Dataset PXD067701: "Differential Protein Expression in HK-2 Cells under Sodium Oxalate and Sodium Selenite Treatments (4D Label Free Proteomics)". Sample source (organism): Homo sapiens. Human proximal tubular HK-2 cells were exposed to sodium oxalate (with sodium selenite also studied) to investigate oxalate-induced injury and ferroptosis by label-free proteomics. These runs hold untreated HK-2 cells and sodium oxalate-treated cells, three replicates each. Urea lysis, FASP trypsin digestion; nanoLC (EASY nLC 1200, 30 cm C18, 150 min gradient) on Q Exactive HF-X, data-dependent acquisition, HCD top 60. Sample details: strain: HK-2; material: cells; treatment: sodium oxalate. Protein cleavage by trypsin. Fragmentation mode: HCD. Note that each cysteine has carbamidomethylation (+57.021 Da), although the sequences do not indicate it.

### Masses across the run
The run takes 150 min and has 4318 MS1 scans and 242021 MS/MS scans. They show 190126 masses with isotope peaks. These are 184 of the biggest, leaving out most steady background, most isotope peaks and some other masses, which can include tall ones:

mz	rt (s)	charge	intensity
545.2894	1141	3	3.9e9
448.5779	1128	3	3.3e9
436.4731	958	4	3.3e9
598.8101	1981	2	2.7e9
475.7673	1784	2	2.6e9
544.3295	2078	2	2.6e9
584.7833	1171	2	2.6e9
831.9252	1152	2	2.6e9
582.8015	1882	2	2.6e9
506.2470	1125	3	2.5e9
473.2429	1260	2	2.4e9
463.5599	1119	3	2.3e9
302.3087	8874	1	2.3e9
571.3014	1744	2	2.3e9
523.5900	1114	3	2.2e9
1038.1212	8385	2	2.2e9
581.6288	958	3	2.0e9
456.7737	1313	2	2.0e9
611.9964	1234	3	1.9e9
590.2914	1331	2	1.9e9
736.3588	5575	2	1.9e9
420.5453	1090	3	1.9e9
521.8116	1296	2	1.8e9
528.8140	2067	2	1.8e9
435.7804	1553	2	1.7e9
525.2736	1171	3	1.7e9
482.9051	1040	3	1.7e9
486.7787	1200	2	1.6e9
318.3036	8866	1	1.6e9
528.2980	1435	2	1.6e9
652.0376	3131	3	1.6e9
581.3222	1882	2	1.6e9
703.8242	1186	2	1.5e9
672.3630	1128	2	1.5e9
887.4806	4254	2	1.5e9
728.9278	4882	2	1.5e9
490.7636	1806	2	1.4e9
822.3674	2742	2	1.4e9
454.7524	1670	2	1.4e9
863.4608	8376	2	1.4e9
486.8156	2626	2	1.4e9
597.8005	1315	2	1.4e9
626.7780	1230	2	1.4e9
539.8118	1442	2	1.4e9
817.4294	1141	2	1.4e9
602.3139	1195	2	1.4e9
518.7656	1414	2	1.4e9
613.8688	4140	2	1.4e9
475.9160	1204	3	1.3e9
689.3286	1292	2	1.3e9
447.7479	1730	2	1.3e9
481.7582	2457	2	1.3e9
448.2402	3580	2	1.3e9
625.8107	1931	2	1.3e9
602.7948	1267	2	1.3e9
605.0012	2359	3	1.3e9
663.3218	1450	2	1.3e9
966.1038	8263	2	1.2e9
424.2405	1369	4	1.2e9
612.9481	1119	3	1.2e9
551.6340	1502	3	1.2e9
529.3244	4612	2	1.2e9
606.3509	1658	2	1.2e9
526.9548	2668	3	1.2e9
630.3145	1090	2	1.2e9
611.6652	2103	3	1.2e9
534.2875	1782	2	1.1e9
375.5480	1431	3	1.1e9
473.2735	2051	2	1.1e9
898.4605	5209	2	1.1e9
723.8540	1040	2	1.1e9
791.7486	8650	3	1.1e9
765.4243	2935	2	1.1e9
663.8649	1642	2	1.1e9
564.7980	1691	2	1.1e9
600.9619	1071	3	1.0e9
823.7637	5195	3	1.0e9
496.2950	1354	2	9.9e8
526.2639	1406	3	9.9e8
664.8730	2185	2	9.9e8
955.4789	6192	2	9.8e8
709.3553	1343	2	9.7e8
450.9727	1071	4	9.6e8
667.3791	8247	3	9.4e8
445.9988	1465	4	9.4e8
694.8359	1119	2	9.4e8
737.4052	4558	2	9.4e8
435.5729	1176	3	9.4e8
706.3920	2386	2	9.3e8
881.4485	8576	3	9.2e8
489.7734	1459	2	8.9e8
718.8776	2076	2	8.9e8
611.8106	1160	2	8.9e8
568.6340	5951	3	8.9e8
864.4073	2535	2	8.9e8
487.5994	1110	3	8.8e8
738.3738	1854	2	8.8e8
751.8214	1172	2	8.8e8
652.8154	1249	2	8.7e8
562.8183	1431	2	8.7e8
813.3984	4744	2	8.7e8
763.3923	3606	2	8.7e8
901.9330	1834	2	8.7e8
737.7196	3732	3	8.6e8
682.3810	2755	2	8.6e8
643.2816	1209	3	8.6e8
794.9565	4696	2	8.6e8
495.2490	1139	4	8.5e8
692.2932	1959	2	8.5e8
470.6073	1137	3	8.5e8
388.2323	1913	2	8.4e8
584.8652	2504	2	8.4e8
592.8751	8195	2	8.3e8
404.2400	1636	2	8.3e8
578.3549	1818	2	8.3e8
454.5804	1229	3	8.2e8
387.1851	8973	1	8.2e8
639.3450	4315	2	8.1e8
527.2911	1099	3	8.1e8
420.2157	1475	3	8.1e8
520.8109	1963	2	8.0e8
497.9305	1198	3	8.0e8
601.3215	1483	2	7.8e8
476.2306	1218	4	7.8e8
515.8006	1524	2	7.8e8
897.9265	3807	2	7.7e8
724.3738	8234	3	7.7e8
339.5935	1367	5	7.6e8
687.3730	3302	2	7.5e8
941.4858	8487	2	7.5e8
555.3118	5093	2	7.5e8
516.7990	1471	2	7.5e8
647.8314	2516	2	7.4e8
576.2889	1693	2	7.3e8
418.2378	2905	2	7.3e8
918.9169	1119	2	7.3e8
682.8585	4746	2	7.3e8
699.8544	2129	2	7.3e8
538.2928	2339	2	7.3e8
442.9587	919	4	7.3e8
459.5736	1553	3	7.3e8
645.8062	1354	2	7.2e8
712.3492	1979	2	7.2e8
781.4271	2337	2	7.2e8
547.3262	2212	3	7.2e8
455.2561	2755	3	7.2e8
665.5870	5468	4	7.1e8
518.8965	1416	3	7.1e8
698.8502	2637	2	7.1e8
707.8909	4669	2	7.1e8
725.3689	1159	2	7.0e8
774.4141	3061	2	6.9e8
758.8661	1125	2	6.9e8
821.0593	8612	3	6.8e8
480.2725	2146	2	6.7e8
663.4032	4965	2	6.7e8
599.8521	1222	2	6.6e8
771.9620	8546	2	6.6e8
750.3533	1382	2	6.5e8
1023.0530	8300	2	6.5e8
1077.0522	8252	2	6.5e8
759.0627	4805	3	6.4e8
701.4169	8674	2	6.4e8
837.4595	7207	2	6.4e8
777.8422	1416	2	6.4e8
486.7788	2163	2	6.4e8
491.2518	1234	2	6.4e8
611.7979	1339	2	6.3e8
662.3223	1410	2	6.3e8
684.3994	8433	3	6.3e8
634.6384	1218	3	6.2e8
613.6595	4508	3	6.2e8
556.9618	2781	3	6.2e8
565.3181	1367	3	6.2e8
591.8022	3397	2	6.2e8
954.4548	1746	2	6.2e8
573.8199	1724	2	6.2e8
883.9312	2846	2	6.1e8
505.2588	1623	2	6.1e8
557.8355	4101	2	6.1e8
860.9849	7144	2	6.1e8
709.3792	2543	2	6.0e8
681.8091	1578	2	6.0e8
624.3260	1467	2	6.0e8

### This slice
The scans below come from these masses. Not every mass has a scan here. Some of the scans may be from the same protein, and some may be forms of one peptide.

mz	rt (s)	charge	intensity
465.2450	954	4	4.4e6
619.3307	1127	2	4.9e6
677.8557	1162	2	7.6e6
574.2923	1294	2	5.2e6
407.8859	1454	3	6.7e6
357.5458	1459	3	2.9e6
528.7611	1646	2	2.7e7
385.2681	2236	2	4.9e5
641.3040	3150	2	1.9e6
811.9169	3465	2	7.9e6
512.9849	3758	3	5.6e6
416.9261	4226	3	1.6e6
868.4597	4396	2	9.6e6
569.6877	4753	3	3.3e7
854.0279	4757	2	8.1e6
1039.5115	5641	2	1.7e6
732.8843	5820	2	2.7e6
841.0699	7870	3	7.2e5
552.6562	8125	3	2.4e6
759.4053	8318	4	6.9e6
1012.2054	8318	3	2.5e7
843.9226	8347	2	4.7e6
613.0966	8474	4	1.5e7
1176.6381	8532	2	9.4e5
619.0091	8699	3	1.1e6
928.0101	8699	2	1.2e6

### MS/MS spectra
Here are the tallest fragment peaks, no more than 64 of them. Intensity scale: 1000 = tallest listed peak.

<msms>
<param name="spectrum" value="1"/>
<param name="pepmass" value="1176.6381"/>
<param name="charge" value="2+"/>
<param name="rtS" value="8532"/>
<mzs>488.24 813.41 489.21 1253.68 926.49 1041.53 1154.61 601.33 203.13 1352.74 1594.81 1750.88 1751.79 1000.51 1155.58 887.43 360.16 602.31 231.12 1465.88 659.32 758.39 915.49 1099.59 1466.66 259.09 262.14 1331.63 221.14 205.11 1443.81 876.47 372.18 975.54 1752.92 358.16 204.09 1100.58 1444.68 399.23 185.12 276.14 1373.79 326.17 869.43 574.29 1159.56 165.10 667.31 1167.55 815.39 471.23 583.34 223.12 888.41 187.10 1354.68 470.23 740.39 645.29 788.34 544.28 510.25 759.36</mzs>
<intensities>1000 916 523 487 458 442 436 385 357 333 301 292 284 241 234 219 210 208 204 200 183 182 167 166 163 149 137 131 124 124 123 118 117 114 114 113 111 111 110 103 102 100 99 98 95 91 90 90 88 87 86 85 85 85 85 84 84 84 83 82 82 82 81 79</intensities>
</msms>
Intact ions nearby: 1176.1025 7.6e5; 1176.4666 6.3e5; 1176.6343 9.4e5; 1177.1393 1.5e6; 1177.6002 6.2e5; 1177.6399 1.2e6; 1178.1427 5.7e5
Peak assignments: y2 +DK (262.14), y4 +PE (488.24), y5 +L (601.33), y7 +PD (813.41), y8 +L (926.49), y9 +D (1041.53), y10 +L (1154.61), y11 +V (1253.68), b2 +MV (231.12), b3 +E (360.16), b6 +EIG (659.32), b7 +V (758.39), b8 +E (887.43), b9 +L (1000.51), b10 +V (1099.59), y4-H2O (470.23), b8-H2O (869.43), internal-EE (259.09), internal-VEE (358.16), internal-EEI (372.18), internal-EIGV (399.23)
Peptide call: MVEEIGVELVVLDLPDLPEDK
Chance of being right: 0.99
Close rivals: none
Protein: Hypoxia up-regulated protein 1 (HYOU1, Q9Y4L1)

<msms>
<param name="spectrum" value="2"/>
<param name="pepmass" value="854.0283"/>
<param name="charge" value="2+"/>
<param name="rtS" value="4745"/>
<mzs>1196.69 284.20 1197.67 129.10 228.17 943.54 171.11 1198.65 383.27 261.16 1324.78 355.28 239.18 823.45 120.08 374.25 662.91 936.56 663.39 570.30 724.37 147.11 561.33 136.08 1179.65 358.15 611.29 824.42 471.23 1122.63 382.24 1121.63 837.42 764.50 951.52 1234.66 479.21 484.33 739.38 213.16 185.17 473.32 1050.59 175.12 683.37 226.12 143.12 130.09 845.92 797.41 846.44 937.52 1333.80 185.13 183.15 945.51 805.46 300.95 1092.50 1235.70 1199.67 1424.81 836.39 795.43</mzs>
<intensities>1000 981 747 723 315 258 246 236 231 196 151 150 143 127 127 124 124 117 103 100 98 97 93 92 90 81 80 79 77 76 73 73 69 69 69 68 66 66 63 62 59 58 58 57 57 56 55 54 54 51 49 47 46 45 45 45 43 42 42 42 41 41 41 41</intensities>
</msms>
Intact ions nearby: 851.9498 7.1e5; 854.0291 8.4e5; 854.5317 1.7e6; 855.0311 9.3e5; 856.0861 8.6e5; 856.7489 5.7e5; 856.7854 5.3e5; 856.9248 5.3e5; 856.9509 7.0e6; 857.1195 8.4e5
Peak assignments: y1 +K (147.11), y2 +N (261.16), y3 +L (374.25), y4 +V (473.32), y8 (943.54), y11 +PGV (1196.69), y12 +K (1324.78), y12^2 (662.91), b2 +VA (171.11), b3 +I (284.20), b4 +V (383.27), b8 (764.50), b11 +PME (1121.63), b11^2 (561.33), b13 +IV (1333.80), y1-H2O (129.10), y1-NH3 (130.09), y11-NH3 (1179.65), a2 (143.12), internal-AI (185.13), internal-IV-CO (185.17), internal-IV (213.16), internal-VK (228.17), internal-PME (358.15), internal-PMEI (471.23), internal-PMEIV (570.30), internal-PGVPME (611.29), b11 M+1 (1122.63)
Peptide call: VAIVKPGVPMEIVLNK
Chance of being right: 0.99
Close rivals: none
Protein: Hypoxia up-regulated protein 1 (HYOU1, Q9Y4L1)

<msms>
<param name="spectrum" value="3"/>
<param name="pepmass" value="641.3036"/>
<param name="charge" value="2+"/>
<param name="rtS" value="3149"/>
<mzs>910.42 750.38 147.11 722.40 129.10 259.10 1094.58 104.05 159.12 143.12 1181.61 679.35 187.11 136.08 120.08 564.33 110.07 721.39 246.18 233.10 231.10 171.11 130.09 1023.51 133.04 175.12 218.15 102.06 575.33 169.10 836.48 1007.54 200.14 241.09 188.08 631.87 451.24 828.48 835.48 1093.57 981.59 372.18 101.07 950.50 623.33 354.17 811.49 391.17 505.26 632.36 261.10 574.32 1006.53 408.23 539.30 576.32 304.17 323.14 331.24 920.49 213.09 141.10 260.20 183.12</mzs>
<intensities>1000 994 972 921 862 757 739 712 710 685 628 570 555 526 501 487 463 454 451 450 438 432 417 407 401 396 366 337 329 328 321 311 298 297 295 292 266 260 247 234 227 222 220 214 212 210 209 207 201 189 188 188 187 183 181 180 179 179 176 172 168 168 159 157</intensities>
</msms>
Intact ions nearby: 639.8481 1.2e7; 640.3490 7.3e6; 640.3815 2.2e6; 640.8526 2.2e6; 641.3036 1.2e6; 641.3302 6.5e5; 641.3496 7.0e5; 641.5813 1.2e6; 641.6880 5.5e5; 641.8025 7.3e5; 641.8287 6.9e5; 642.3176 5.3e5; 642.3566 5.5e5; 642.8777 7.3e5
Peak assignments: y1 +R (175.12), y2 +E (304.17), y3 +F (451.24), y4 +L (564.33), y5 +D (679.35), y6 +A (750.38), y7 +C (910.42), y8 +L (1023.51), b2 +EE (259.10), b3 +L (372.18), b2-H2O (241.09), b3-H2O (354.17), a1 (102.06), a2 (231.10), immonium F (120.08), immonium C(cam) (133.04)
Peptide call: EELCADLFER
Chance of being right: 0.99
Close rivals: none
Protein: Hypoxia up-regulated protein 1 (HYOU1, Q9Y4L1)

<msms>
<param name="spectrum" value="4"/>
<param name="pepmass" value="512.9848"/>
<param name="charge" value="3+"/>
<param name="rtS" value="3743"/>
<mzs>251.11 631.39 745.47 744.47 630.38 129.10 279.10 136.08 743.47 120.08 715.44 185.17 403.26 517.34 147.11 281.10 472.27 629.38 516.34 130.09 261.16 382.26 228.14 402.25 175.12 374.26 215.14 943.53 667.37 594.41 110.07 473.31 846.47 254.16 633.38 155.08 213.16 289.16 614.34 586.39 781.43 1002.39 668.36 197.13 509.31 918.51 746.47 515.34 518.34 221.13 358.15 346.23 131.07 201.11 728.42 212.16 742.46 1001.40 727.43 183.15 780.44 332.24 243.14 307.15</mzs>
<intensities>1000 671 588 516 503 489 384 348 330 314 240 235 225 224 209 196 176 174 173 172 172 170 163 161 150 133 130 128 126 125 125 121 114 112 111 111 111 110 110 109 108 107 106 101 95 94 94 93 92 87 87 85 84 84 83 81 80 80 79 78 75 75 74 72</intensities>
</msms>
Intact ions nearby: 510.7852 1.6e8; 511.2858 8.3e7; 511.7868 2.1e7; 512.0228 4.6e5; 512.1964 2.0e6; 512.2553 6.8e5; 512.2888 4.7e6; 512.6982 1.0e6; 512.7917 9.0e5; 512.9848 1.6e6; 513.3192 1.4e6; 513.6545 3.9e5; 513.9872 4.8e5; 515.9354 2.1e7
Compared with scan 2, the neutral mass is about 170.11 Da lighter. Shared peaks include that scan's y1, y2 and y8. Shifted by that mass: that scan's b4 to 213.16 (b2 here), b8 to 594.41 (b6 here).
Peak assignments: y1 +K (147.11), y2 +N (261.16), y4 +VL (473.31), y5 +I (586.39), y6 +E (715.44), y7 +M (846.47), y8 +P (943.53), y8^2 (472.27), b2 +IV (213.16), b6 (594.41), b7^2 +P (346.23), y1-H2O (129.10), y1-NH3 (130.09), b12-NH3^2 (630.38), a2 (185.17)
Peptide call: IVKPGVPMEIVLNK
Chance of being right: 0.99
Close rivals: none
Protein: Hypoxia up-regulated protein 1 (HYOU1, Q9Y4L1)

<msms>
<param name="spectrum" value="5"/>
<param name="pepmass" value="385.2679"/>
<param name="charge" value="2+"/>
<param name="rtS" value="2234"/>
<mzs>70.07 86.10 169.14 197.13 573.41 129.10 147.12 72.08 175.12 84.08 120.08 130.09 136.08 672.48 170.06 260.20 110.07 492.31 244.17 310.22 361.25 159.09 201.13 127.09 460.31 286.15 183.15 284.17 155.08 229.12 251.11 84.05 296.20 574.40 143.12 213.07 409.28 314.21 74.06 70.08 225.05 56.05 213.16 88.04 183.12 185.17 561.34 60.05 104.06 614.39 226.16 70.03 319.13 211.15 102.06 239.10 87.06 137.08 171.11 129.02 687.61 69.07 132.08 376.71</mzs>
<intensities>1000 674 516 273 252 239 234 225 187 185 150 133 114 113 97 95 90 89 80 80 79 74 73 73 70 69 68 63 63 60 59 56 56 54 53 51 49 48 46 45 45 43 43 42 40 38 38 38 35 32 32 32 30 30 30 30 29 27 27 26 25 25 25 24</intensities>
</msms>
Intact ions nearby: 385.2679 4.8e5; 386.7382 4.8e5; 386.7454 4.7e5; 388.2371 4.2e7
Peak assignments: y1 +K (147.12), y2 +L (260.20), y3 +T (361.25), y4 +V (460.31), y5 +I (573.41), y6 +V (672.48), b2 +PV (197.13), b3 +I (310.22), b4 +V (409.28), y1-H2O (129.10), y1-NH3 (130.09), b5-H2O (492.31), a2 (169.14), internal-VI-CO (185.17), internal-VT (201.13), internal-VI (213.16), internal-IVT-H2O (296.20), internal-IVT (314.21), immonium P (70.07), immonium V (72.08), immonium T (74.06), immonium K-NH3 (84.08), immonium L/I (86.10)
Peptide call: PVIVTLK
Chance of being right: 0.95
Close rivals: none
Protein: Hypoxia up-regulated protein 1 (HYOU1, Q9Y4L1) (or a close relative)

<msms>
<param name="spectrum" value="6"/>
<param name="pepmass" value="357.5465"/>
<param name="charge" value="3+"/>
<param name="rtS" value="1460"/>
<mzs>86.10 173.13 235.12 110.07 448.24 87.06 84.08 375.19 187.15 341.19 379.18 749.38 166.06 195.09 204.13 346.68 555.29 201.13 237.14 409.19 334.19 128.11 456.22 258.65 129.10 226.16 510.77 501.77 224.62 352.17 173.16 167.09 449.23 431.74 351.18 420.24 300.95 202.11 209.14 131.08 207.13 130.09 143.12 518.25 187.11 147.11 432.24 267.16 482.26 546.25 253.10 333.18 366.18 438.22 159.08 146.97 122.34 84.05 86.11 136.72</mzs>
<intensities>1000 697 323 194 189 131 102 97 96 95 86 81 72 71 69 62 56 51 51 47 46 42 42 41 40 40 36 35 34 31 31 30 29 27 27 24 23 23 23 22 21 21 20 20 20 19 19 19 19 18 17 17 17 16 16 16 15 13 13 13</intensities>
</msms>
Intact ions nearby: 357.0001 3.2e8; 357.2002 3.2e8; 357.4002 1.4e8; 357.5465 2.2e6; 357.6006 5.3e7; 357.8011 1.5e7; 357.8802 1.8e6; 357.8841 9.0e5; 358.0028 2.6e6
Peak assignments: none made
Peptide call: unassigned

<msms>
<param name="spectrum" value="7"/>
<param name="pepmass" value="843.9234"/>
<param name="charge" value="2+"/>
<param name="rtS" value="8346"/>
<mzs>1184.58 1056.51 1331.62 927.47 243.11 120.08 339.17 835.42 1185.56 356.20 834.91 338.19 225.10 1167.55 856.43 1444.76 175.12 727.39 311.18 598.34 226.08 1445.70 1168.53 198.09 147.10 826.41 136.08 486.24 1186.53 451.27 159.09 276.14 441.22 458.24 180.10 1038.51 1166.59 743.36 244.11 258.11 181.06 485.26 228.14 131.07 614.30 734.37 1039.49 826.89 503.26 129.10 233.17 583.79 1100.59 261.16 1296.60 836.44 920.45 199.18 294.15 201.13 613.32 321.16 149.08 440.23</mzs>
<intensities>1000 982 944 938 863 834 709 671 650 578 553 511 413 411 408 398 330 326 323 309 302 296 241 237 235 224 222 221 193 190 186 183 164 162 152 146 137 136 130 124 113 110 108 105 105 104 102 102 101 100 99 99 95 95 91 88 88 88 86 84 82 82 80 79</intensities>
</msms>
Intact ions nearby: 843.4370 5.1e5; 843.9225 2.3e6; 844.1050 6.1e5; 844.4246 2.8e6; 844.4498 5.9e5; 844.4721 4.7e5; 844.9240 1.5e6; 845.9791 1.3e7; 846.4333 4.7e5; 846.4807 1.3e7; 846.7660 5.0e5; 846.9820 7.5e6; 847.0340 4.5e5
Peak assignments: y1 +R (175.12), y2 +Y (338.19), y3 +L (451.27), y4 +F (598.34), y5 +E (727.39), y6 +E (856.43), y7 +A (927.47), y8 +E (1056.51), y9 +Q (1184.58), b2 +QN (243.11), b3 +L (356.20), b4 +F (503.26), y2-NH3 (321.16), y8-H2O (1038.51), y8-NH3 (1039.49), y9-NH3 (1167.55), y9-H2O^2 (583.79), b2-H2O (225.10), b2-NH3 (226.08), b3-NH3 (339.17), b4-H2O (485.26), b4-NH3 (486.24), b5-H2O (613.32), b5-NH3 (614.30), precursor-H2O^2 (834.91), precursor-NH3^2 (835.42), internal-NL (228.14), internal-LF-CO (233.17), internal-LF (261.16), internal-FQ (276.14), immonium F (120.08), immonium Y (136.08)
Peptide call: QNLFQEAEEFLYR
Chance of being right: 0.99
Close rivals: none
Protein: Proteasome activator complex subunit 2 (PSME2, Q9UL46)

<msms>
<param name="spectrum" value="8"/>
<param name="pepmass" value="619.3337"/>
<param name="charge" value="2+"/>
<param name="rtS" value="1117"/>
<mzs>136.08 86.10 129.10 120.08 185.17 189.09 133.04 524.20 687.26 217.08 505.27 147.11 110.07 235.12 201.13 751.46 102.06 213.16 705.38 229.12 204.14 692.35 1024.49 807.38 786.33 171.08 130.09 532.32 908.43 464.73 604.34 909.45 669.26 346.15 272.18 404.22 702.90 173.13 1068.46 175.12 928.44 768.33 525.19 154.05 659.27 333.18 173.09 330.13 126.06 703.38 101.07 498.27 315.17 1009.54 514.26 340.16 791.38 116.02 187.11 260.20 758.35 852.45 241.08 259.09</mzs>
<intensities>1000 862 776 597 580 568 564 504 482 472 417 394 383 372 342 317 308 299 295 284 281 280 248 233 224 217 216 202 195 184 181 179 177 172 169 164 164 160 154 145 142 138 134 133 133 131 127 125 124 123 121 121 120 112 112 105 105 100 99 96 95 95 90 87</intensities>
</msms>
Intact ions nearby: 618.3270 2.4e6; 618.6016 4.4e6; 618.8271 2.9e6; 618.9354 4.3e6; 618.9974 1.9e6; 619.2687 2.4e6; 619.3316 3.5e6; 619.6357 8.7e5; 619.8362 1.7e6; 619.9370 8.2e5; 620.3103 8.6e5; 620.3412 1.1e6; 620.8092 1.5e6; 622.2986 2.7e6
Peak assignments: y1 +K (147.11), y2 +L (260.20), y7 (751.46), y9 +EE (1009.54), b2 +VE (229.12), y1-H2O (129.10), y1-NH3 (130.09), a2 (201.13), immonium L/I (86.10), immonium E (102.06), immonium H (110.07)
Peptide call: VEEEPGIHSLK
Chance of being right: 0.50
Close rivals: none
Protein: Hypoxia up-regulated protein 1 (HYOU1, Q9Y4L1), if the peptide is right

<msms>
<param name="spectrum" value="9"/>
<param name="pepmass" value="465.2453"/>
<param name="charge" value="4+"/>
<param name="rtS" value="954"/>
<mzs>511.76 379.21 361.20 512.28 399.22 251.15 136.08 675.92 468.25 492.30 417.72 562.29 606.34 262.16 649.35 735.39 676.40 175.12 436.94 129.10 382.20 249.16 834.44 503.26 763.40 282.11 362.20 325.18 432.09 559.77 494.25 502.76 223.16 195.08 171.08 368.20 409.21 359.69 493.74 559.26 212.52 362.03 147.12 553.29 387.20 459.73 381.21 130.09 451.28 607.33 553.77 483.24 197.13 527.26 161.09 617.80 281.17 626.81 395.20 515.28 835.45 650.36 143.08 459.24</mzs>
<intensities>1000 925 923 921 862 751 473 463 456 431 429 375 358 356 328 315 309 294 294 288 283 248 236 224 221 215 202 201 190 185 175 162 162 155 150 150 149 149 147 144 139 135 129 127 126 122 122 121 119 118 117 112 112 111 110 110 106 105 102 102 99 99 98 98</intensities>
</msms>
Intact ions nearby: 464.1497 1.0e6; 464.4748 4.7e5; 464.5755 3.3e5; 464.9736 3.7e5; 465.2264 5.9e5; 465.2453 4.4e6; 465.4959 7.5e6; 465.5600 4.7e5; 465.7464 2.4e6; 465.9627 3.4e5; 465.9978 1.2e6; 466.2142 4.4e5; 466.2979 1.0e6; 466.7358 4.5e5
Peak assignments: y1 +R (175.12), y2 +S (262.16), y3 +H (399.22), y5 +HI (649.35), y5^2 (325.18), y6 +N (763.40), y6^2 (382.20), y7 +A (834.44), y7^2 (417.72), y8^2 +T (468.25), y9^2 +S (511.76), y10^2 +T (562.29), y11^2 +E (626.81), b2 +HL (251.15), b3 +Q (379.21), b4 +L (492.30), b5 +N (606.34), b6 +E (735.39), b6^2 (368.20), y7-NH3^2 (409.21), y8-H2O^2 (459.24), y8-NH3^2 (459.73), y9-H2O^2 (502.76), y9-NH3^2 (503.26), y10-H2O^2 (553.29), y10-NH3^2 (553.77), y11-H2O^2 (617.80), b3-H2O (361.20), b6-NH3^2 (359.69), a2 (223.16)
Peptide call: HLQLNETSTANHIHSR
Chance of being right: 0.99
Close rivals: none
Protein: Transmembrane protein 41A (TMEM41A, Q96HV5)

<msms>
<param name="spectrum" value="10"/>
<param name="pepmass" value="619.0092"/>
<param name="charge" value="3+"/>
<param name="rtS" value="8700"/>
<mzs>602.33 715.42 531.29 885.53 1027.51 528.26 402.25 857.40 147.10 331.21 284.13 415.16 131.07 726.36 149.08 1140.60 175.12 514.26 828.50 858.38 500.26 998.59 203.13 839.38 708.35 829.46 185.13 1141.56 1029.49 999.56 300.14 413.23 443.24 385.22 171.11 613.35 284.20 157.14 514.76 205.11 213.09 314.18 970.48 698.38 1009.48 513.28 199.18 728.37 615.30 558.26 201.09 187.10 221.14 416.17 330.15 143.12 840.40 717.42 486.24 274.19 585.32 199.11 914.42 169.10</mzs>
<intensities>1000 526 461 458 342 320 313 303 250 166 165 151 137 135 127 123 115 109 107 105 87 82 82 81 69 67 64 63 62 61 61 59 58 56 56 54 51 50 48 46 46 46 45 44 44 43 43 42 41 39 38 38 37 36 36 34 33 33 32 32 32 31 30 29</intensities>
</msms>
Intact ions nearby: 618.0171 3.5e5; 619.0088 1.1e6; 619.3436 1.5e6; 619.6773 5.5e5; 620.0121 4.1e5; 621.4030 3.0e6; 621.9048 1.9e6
Peak assignments: y1 +R (175.12), y3 +GV (331.21), y4 +A (402.25), y5 +E (531.29), y6 +A (602.33), y7 +L (715.42), y8 +L (828.50), y9 +G (885.53), b2 +DP (213.09), b3 +A (284.13), b5 +ML (528.26), b7 +PT (726.36), b8 +M (857.40), b9 +I (970.48), b10 +G (1027.51), b11 +L (1140.60), y3-NH3 (314.18), y4-NH3 (385.22), y5-H2O (513.28), y5-NH3 (514.26), b7-H2O (708.35), b8-H2O (839.38), a5 (500.26), internal-IG-CO (143.12), internal-PA (169.10), internal-IG (171.11), internal-AE (201.09), internal-IGL (284.20), internal-PAM (300.14), internal-PTM (330.15), internal-PAML (413.23), internal-MLPT (443.24)
Peptide call: DPAMLPTMIGLLAEAGVR
Chance of being right: 0.99
Close rivals: none
Protein: D-3-phosphoglycerate dehydrogenase (PHGDH, O43175)

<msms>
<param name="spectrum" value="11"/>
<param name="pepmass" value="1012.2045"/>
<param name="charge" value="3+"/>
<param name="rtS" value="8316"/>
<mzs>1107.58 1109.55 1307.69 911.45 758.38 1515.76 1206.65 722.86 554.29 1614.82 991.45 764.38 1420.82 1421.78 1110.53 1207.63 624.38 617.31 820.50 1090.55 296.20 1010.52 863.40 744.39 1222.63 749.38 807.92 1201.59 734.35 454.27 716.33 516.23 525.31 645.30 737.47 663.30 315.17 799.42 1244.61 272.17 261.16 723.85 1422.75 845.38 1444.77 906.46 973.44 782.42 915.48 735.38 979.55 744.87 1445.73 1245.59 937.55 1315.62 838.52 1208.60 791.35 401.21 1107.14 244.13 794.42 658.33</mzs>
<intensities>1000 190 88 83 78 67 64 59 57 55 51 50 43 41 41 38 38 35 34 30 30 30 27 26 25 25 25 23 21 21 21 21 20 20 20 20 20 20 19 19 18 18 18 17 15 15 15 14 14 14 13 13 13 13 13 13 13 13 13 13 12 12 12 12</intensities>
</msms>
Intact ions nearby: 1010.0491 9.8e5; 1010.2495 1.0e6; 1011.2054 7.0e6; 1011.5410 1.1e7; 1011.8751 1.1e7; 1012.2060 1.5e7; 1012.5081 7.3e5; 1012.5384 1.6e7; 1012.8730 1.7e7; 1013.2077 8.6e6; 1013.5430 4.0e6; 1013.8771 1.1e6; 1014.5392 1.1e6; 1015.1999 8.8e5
Peak assignments: y5 (617.31), y6 +F (764.38), y7 +F (911.45), y8 +V (1010.52), y9 +P (1107.58), y9^2 (554.29), y10 +V (1206.65), y11 +T (1307.69), b3 +SLA (272.17), b4 +E (401.21), b5 +D (516.23), b6 +F (663.30), b7 +A (734.35), b8 +E (863.40), b9 +Q (991.45), b11 +PI (1201.59), b13^2 +KD (722.86), b14 +A (1515.76), b14^2 (758.38), b15 +V (1614.82), b15^2 (807.92), y9-NH3 (1090.55), b6-H2O (645.30), b7-H2O (716.33), b8-H2O (845.38), b9-H2O (973.44), b14-H2O^2 (749.38), b17-NH3^2 (906.46), internal-KD (244.13), internal-VPV (296.20), internal-KDA (315.17), internal-PIKD (454.27), internal-PIKDA (525.31), internal-PIKDAV (624.38)
Peptide call: SLAEDFAEQPIKDAVITVPVFFNQAER
Chance of being right: 0.99
Close rivals: none
Protein: Hypoxia up-regulated protein 1 (HYOU1, Q9Y4L1)

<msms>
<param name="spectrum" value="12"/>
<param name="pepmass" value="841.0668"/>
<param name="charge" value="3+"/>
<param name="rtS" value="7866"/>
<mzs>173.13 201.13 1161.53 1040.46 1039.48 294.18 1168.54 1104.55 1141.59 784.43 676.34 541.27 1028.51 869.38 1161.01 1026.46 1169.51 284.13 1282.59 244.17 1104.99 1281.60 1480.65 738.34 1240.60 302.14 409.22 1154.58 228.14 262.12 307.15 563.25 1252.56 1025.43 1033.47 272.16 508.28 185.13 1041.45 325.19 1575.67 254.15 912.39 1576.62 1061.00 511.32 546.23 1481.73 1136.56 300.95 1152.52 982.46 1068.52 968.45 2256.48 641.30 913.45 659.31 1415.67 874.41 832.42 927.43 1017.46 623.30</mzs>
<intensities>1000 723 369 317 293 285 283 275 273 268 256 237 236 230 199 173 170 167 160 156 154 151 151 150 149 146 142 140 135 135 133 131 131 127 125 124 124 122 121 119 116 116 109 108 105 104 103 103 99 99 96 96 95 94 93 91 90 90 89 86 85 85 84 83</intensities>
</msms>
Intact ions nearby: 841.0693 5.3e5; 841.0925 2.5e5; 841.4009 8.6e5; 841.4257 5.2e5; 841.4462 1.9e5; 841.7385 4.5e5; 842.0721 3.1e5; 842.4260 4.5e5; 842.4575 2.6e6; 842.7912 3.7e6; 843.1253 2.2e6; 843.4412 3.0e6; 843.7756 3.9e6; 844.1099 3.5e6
Peak assignments: y2 +FK (294.18), y4 +VD (508.28), y5 +D (623.30), y6 +D (738.34), y7 +M (869.38), y8 +L (982.46), y9 +G (1039.48), y10 +E (1168.54), y11 +I (1281.60), y11^2 (641.30), y18^2 (1025.43), y21^2 +LSA (1161.01), b2 +TV (201.13), b10 (1041.45), y21-NH3^2 (1152.52), a2 (173.13), y11 M+1 (1282.59)
Peptide call: TVLSAN[+0.9840]ADHMAQIEGLMDDVDFK
Chance of being right: 0.50
Close rivals: TVLSANADHMAQ[+0.9840]IEGLMDDVDFK 0.25
The doubt is over which residue is modified.
Protein: Hypoxia up-regulated protein 1 (HYOU1, Q9Y4L1), if the peptide is right

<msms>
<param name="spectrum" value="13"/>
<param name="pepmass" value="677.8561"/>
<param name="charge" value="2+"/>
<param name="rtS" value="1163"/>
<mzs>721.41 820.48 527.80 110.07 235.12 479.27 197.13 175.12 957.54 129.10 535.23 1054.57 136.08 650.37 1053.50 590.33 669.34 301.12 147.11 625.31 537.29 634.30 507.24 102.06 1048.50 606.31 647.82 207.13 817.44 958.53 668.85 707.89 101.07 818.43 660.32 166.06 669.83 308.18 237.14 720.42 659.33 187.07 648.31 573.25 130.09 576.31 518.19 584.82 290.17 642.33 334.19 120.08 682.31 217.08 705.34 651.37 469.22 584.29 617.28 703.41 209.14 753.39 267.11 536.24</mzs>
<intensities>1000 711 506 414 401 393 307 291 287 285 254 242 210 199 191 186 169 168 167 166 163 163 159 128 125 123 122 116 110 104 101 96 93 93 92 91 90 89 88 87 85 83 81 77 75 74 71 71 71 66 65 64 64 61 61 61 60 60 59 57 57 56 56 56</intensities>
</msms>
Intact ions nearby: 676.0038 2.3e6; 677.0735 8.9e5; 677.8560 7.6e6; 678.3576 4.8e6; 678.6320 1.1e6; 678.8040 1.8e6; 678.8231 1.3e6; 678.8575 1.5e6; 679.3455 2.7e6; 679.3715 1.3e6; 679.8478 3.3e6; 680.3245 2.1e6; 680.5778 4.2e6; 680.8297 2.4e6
Peak assignments: y1 +R (175.12), y4 +YQA (537.29), y5 +L (650.37), y6 +A (721.41), y7 +V (820.48), y8 +H (957.54), y8^2 (479.27), y9^2 +P (527.80), y10^2 +N (584.82), y11^2 +D (642.33), b2 +AD (187.07), b3 +N (301.12), b5 +PH (535.23), b6 +V (634.30), b7 +A (705.34), b8 +L (818.43), y10-NH3^2 (576.31), b6-NH3 (617.28), a5 (507.24), a6 (606.31), precursor-H2O^2 (668.85), precursor-NH3^2 (669.34), internal-PH-CO (207.13), internal-HV-CO (209.14), internal-PH (235.12), internal-HV (237.14), internal-HVA (308.18), internal-PHV (334.19), immonium Q (101.07), immonium H (110.07), immonium Y (136.08)
Peptide call: ADNPHVALYQAR
Chance of being right: 0.99
Close rivals: none
Protein: Hypoxia up-regulated protein 1 (HYOU1, Q9Y4L1)

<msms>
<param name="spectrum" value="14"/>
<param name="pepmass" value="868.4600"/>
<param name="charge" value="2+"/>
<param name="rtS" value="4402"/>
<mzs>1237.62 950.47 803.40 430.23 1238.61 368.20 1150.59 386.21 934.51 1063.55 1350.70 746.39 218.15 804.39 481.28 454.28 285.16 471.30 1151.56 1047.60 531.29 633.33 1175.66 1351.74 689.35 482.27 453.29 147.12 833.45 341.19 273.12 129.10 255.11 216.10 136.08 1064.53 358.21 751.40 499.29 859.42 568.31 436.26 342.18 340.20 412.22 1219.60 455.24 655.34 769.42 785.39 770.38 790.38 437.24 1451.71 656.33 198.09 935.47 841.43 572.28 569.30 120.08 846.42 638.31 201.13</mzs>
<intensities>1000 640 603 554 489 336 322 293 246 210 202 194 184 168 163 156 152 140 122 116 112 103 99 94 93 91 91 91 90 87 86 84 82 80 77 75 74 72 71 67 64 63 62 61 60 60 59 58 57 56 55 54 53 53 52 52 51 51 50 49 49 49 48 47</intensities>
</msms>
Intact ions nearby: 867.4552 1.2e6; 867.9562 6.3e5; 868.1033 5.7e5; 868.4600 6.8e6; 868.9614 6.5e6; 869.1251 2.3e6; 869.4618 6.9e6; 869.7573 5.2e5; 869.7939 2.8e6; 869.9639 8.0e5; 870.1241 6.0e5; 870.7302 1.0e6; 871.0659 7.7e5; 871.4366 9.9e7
Peak assignments: y1 +K (147.12), y2 +A (218.15), y4 +PD (430.23), y5 +T (531.29), y7 +GT (689.35), y9 +GG (803.40), y10 +F (950.47), y11 +L (1063.55), y12 +S (1150.59), y13 +S (1237.62), y14 +I (1350.70), b3 +LGN (285.16), b4 +T (386.21), b5 +I (499.29), y1-H2O (129.10), y2-NH3 (201.13), y4-H2O (412.22), y9-H2O (785.39), y13-H2O (1219.60), b4-H2O (368.20), b5-H2O (481.28), b5-NH3 (482.27), b6-H2O (568.31), b6-NH3 (569.30), b7-H2O (655.34), b7-NH3 (656.33), b8-NH3 (769.42), a4 (358.21), a5 (471.30), internal-NT-H2O (198.09), internal-NT (216.10), internal-GNT-H2O (255.11), internal-GNT (273.12), immonium F (120.08)
Peptide call: LGNTISSLFGGGTTPDAK
Chance of being right: 0.99
Close rivals: none
Protein: Hypoxia up-regulated protein 1 (HYOU1, Q9Y4L1)

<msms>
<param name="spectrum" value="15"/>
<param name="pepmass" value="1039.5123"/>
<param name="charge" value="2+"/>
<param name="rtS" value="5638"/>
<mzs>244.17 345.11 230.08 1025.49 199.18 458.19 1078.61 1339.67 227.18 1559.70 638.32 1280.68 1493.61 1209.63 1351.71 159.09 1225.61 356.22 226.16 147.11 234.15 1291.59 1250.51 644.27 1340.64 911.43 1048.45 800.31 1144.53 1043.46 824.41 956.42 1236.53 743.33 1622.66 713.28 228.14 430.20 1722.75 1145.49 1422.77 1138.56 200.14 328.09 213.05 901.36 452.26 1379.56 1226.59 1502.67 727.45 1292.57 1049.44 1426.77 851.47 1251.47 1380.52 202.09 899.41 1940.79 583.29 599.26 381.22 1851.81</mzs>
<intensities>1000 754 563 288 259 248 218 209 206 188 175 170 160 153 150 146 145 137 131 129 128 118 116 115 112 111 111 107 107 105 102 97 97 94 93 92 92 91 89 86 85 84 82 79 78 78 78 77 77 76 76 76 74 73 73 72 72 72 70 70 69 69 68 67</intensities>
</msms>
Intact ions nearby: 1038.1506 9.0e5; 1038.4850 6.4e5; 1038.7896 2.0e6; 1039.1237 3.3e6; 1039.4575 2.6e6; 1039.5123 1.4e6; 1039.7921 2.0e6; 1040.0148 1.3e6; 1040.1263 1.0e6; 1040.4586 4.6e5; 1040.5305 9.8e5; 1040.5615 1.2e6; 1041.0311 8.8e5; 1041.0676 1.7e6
Peak assignments: y1 +K (147.11), y2 +S (234.15), y8 (851.47), y11 +GAV (1078.61), b2 +NI (228.14), a2 (200.14)
Peptide call: NIN[-17.0265]ADEAAAM[+15.9949]GAVYQAAALSK
Chance of being right: 0.35
Close rivals: none
Protein: Hypoxia up-regulated protein 1 (HYOU1, Q9Y4L1), if the peptide is right

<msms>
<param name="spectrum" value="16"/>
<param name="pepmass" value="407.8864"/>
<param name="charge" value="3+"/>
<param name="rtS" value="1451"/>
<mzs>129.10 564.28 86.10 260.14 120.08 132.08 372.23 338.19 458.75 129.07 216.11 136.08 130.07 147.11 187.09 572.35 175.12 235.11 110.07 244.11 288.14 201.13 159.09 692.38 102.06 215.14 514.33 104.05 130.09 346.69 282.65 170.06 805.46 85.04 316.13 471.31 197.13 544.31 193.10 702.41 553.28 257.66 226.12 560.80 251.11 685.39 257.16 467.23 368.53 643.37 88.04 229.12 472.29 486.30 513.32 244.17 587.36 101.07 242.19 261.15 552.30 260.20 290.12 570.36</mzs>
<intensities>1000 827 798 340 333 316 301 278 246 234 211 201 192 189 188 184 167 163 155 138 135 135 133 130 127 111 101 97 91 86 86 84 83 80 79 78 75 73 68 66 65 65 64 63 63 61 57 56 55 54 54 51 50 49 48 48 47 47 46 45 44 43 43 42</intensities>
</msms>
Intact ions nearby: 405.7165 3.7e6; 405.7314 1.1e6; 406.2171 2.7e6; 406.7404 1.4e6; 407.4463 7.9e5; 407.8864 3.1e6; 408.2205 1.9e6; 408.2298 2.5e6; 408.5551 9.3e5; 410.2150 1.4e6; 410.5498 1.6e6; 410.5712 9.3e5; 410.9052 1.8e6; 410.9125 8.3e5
Peak assignments: y1 +R (175.12), y2 +Y (338.19), y3 +E (467.23), y4 +P (564.28), y4^2 (282.65), y5 +K (692.38), y5^2 (346.69), y6 +L (805.46), y8^2 +WE (560.80), b2 +TW (288.14), y7-H2O^2 (458.75), y8-NH3^2 (552.30), a2 (260.14), immonium L/I (86.10), immonium E (102.06), immonium Y (136.08), immonium W (159.09)
Peptide call: TWELKPEYR
Chance of being right: 0.99
Close rivals: none
Protein: General transcription factor IIF subunit 2 (GTF2F2, P13984)

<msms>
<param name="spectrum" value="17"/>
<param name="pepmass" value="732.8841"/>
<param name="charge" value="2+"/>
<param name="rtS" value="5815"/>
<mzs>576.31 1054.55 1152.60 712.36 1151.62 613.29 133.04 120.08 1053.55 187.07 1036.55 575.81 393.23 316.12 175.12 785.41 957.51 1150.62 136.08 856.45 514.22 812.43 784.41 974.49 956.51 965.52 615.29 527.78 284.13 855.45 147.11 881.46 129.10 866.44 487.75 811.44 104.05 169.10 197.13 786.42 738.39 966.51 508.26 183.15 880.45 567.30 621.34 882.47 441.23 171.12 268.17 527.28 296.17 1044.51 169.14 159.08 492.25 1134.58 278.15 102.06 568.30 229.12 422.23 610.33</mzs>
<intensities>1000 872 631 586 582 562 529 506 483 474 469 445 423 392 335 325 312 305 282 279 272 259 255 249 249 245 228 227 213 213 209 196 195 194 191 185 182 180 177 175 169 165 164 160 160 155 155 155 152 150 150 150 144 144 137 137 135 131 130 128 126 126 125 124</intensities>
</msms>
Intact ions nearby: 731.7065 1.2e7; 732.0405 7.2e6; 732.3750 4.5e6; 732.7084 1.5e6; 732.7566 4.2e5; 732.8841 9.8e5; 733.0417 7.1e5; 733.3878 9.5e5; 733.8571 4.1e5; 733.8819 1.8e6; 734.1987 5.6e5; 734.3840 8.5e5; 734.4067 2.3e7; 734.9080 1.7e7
Peak assignments: y1 +K (147.11), y4 +DMV (492.25), y6 +FV (738.39), y7 +Q (866.44), y8 +V (965.52), y9 +A (1036.55), b2 +GE (187.07), b3 +E (316.12), y1-H2O (129.10), a2 (159.08), immonium E (102.06), immonium M (104.05), immonium F (120.08)
Peptide call: GEEIAVQFVDMVK
Chance of being right: 0.99
Close rivals: none
Protein: D-3-phosphoglycerate dehydrogenase (PHGDH, O43175)

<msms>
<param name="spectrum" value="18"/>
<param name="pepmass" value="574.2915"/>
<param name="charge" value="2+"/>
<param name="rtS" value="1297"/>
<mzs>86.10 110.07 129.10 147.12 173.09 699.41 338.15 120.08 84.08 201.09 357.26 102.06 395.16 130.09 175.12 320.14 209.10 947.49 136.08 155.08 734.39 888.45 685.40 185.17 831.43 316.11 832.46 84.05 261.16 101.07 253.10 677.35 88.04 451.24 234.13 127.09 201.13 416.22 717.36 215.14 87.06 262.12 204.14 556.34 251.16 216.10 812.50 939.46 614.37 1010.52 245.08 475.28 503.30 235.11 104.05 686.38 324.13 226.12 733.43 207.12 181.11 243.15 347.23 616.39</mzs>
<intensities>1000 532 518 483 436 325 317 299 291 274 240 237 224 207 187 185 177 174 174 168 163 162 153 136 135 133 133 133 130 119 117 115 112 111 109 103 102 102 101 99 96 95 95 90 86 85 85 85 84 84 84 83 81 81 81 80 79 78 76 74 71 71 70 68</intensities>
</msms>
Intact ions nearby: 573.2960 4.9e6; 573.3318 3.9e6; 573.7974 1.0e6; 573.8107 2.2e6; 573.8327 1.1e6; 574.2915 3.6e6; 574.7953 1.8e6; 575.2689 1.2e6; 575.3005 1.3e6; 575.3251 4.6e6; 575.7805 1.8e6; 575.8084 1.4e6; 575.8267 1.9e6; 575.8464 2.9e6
Peak assignments: y1 +K (147.12), y3 +PI (357.26), y5 +EQ (614.37), y6 +A (685.40), y7 +F (832.46), y8 +D (947.49), b2 +AE (201.09), b3 +D (316.11), y1-H2O (129.10), y1-NH3 (130.09), a2 (173.09), immonium E-H2O (84.05), immonium K-NH3 (84.08), immonium L/I (86.10), immonium D (88.04), immonium Q (101.07), immonium E (102.06), immonium F (120.08)
Peptide call: AEDFAEQPIK
Chance of being right: 0.65
Close rivals: none
Protein: Hypoxia up-regulated protein 1 (HYOU1, Q9Y4L1), if the peptide is right

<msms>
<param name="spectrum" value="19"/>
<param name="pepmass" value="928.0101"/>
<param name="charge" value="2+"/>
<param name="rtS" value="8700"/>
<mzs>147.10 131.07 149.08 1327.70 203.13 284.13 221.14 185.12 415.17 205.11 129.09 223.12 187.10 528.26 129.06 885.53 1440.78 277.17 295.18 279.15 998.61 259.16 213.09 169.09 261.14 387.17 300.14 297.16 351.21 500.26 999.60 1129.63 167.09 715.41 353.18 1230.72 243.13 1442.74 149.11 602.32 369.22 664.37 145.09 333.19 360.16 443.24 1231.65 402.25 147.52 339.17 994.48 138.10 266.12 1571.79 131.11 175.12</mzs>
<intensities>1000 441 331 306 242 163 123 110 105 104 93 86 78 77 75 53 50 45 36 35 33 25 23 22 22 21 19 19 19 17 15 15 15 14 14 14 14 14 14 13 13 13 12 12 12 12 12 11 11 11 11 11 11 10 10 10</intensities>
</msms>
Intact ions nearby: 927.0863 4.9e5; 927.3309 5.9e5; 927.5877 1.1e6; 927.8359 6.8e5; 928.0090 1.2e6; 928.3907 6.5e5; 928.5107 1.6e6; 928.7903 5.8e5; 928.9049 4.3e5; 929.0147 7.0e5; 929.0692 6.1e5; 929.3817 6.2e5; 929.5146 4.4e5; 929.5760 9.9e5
The same neutral mass as scan 10, at another charge and at about the same time. The peaks in common include scan 10's b2, b3, b5, y1, y4, y7 and y9.
Peak assignments: y1 +R (175.12), y4 +AGV (402.25), y7 +LAE (715.41), y9 +GL (885.53), y10 +I (998.61), b2 +DP (213.09), b3 +A (284.13), b4 +M (415.17), b5 +L (528.26), b3-H2O (266.12), a5 (500.26)
Peptide call: DPAMLPTMIGLLAEAGVR
Chance of being right: 0.90
Close rivals: none
Protein: D-3-phosphoglycerate dehydrogenase (PHGDH, O43175)

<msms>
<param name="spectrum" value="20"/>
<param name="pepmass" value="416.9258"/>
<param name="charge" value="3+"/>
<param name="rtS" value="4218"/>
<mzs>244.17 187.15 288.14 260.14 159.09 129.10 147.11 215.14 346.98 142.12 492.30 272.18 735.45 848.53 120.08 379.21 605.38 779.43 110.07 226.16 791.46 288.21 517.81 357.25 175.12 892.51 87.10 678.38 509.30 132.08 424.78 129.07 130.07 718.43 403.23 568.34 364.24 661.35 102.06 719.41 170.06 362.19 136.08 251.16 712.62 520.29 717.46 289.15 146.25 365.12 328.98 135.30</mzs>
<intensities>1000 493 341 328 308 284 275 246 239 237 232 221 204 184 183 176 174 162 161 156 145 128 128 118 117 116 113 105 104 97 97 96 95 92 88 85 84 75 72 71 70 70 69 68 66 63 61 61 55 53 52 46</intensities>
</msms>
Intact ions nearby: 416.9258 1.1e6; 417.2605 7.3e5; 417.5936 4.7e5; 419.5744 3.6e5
Peak assignments: y1 +K (147.11), y2 +P (244.17), y3 +I (357.25), y6 +QHL (735.45), y7 +I (848.53), y7^2 (424.78), y8^2 +W (517.81), y9^2 +T (568.34), b2 +IT (215.14), b6 (779.43), b7 +L (892.51), y1-H2O (129.10), y2-H2O (226.16), y6-NH3 (718.43), y8-NH3^2 (509.30), a2 (187.15), internal-TW-CO (260.14), internal-TW (288.14), internal-HLI (364.24), internal-IQH (379.21), internal-IQHL (492.30), immonium H (110.07), immonium W (159.09)
Peptide call: ITWIQHLIPK
Chance of being right: 0.99
Close rivals: none
Protein: Proteasome activator complex subunit 2 (PSME2, Q9UL46)

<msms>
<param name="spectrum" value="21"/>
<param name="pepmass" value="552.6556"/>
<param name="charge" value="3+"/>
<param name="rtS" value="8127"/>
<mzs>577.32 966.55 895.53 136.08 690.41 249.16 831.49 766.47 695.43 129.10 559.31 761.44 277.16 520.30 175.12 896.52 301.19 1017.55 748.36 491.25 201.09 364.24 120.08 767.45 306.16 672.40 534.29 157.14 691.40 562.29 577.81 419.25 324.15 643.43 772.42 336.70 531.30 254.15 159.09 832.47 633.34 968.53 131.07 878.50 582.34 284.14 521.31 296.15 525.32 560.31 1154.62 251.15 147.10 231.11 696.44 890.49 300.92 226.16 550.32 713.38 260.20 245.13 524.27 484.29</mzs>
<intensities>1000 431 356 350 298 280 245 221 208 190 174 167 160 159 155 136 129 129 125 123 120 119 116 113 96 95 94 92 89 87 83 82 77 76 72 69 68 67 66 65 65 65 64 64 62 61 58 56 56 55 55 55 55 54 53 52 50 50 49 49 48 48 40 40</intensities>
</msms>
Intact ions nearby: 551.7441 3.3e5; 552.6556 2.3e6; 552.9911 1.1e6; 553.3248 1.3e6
Peak assignments: y1 +R (175.12), y2 +M (306.16), y3 +L (419.25), y4 +T (520.30), y5 +G (577.32), y6 +L (690.41), y7 +A (761.44), y8 +E (890.49), b2 +KP (226.16), b4 +WI (525.32), b5 +G (582.34), b6 +L (695.43), b7 +A (766.47), b8 +E (895.53), b9 +A (966.55), y5-H2O (559.31), y6-H2O (672.40), y6-H2O^2 (336.70), b4-H2O^2 (254.15), b8-NH3 (878.50), b11-NH3^2 (560.31), internal-AE (201.09), internal-PW (284.14), immonium W (159.09)
Peptide call: KPWIGLAEALGTLMR
Chance of being right: 0.99
Close rivals: none
Protein: D-3-phosphoglycerate dehydrogenase (PHGDH, O43175)

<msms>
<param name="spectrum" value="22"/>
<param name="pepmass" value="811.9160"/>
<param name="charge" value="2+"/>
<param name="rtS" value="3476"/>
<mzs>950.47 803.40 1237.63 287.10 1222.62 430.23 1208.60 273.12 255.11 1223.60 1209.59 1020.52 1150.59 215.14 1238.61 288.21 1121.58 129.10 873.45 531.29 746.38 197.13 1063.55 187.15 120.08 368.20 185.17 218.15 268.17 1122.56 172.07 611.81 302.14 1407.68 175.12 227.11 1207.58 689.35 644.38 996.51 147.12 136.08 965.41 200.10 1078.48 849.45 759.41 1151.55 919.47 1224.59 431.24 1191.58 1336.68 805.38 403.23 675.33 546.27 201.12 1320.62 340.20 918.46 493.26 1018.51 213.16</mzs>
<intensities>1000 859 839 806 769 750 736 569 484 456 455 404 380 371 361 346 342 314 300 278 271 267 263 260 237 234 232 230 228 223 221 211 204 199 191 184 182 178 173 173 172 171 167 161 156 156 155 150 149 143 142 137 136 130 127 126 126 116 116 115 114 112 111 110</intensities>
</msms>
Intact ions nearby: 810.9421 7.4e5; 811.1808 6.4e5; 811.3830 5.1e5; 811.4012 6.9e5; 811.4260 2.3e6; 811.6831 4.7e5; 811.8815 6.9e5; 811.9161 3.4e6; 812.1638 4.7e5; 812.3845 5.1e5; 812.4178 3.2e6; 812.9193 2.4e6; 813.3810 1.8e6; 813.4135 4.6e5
Against scan 14, the neutral mass is about 113.09 Da lighter. Recurring here: scan 14's y4, y5, y7, y9, y10, y11, y12 and y13. Shifted by that mass: scan 14's b3 to 172.07 (b2 here), b4 to 273.12 (b3 here).
Peak assignments: y1 +K (147.12), y2 +A (218.15), y4 +PD (430.23), y5 +T (531.29), y7 +GT (689.35), y8 +G (746.38), y9 +G (803.40), y10 +F (950.47), y11 +L (1063.55), y12 +S (1150.59), y13 +S (1237.63), b2 +GN (172.07), b3 +T (273.12), y1-H2O (129.10), y2-NH3 (201.12), b3-H2O (255.11), b4-H2O (368.20), immonium F (120.08)
Peptide call: GNTISSLFGGGTTPDAK
Chance of being right: 0.99
Close rivals: none
Protein: Hypoxia up-regulated protein 1 (HYOU1, Q9Y4L1)

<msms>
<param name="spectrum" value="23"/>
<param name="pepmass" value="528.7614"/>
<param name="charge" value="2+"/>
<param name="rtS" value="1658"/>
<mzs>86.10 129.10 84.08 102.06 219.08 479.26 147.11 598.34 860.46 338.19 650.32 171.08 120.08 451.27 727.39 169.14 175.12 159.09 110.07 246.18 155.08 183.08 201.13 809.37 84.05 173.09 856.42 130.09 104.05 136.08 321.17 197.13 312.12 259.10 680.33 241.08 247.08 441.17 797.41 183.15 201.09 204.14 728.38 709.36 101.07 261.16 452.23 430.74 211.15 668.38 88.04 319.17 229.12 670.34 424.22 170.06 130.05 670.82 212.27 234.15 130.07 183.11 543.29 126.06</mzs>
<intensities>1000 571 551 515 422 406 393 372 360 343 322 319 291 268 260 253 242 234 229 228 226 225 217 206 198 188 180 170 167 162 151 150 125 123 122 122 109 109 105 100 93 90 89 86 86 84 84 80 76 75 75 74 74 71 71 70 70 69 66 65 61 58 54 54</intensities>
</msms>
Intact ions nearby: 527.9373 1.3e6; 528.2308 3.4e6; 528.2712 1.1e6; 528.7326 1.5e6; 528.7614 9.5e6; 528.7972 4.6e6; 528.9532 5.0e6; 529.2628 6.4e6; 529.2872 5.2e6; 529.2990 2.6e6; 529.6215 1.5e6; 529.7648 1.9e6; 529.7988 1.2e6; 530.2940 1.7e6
Against scan 7, the neutral mass is about 630.32 Da lighter. Recurring here: scan 7's y1, y2, y3, y4, y5 and y6.
Peak assignments: y1 +R (175.12), y2 +Y (338.19), y3 +L (451.27), y4 +F (598.34), y5 +E (727.39), y6 +E (856.42), b2 +EA (201.09), y5-H2O (709.36), b2-H2O (183.08), b3-H2O (312.12), b4-H2O (441.17), a1 (102.06), a2 (173.09), immonium E-H2O (84.05), immonium L/I (86.10), immonium F (120.08), immonium Y (136.08)
Peptide call: EAEEFLYR
Chance of being right: 0.99
Close rivals: none
Protein: Proteasome activator complex subunit 2 (PSME2, Q9UL46)

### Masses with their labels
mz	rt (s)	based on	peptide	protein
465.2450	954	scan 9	HLQLNETSTANHIHSR	TMEM41A
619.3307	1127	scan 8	VEEEPGIHSLK (uncertain)	HYOU1, if the peptide is right
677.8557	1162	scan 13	ADNPHVALYQAR	HYOU1
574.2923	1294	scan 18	AEDFAEQPIK (uncertain)	HYOU1, if the peptide is right
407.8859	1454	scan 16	TWELKPEYR	GTF2F2
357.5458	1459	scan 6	unknown	-
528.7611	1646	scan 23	EAEEFLYR	PSME2
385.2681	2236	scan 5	PVIVTLK	HYOU1 (or a close relative)
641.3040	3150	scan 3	EELCADLFER	HYOU1
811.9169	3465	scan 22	GNTISSLFGGGTTPDAK	HYOU1
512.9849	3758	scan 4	IVKPGVPMEIVLNK	HYOU1
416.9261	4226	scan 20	ITWIQHLIPK	PSME2
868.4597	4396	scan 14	LGNTISSLFGGGTTPDAK	HYOU1
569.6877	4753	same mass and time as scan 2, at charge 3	VAIVKPGVPMEIVLNK	HYOU1
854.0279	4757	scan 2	VAIVKPGVPMEIVLNK	HYOU1
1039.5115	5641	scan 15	NIN[-17.0265]ADEAAAM[+15.9949]GAVYQAAALSK (only a guess)	HYOU1, if the peptide is right
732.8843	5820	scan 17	GEEIAVQFVDMVK	PHGDH
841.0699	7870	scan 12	TVLSAN[+0.9840]ADHMAQIEGLMDDVDFK (uncertain)	HYOU1, if the peptide is right
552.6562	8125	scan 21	KPWIGLAEALGTLMR	PHGDH
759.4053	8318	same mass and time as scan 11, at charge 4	SLAEDFAEQPIKDAVITVPVFFNQAER	HYOU1
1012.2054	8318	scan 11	SLAEDFAEQPIKDAVITVPVFFNQAER	HYOU1
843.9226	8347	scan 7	QNLFQEAEEFLYR	PSME2
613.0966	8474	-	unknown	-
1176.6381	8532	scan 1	MVEEIGVELVVLDLPDLPEDK	HYOU1
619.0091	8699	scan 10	DPAMLPTMIGLLAEAGVR	PHGDH
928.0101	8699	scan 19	DPAMLPTMIGLLAEAGVR	PHGDH

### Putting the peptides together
- Scans 1, 2, 3, 4, 5, 11, 13, 14 and 22: 9 peptides of Hypoxia up-regulated protein 1 (HYOU1, Q9Y4L1). These scans cover residues 47-62, 69-75, 108-119, 159-185, 349-358, 577-594 and 695-715 of its 999 residues. 1 of the peptides could also come from a close relative. Scans 8, 12, 15 and 18 may belong here too.
- Scans 7, 20 and 23: 3 peptides of Proteasome activator complex subunit 2 (PSME2, Q9UL46). These scans cover residues 22-34 and 122-131 of its 239 residues.
- Scans 10, 17, 19 and 21: 3 peptides of D-3-phosphoglycerate dehydrogenase (PHGDH, O43175). These scans cover residues 296-308, 330-344 and 474-491 of its 533 residues.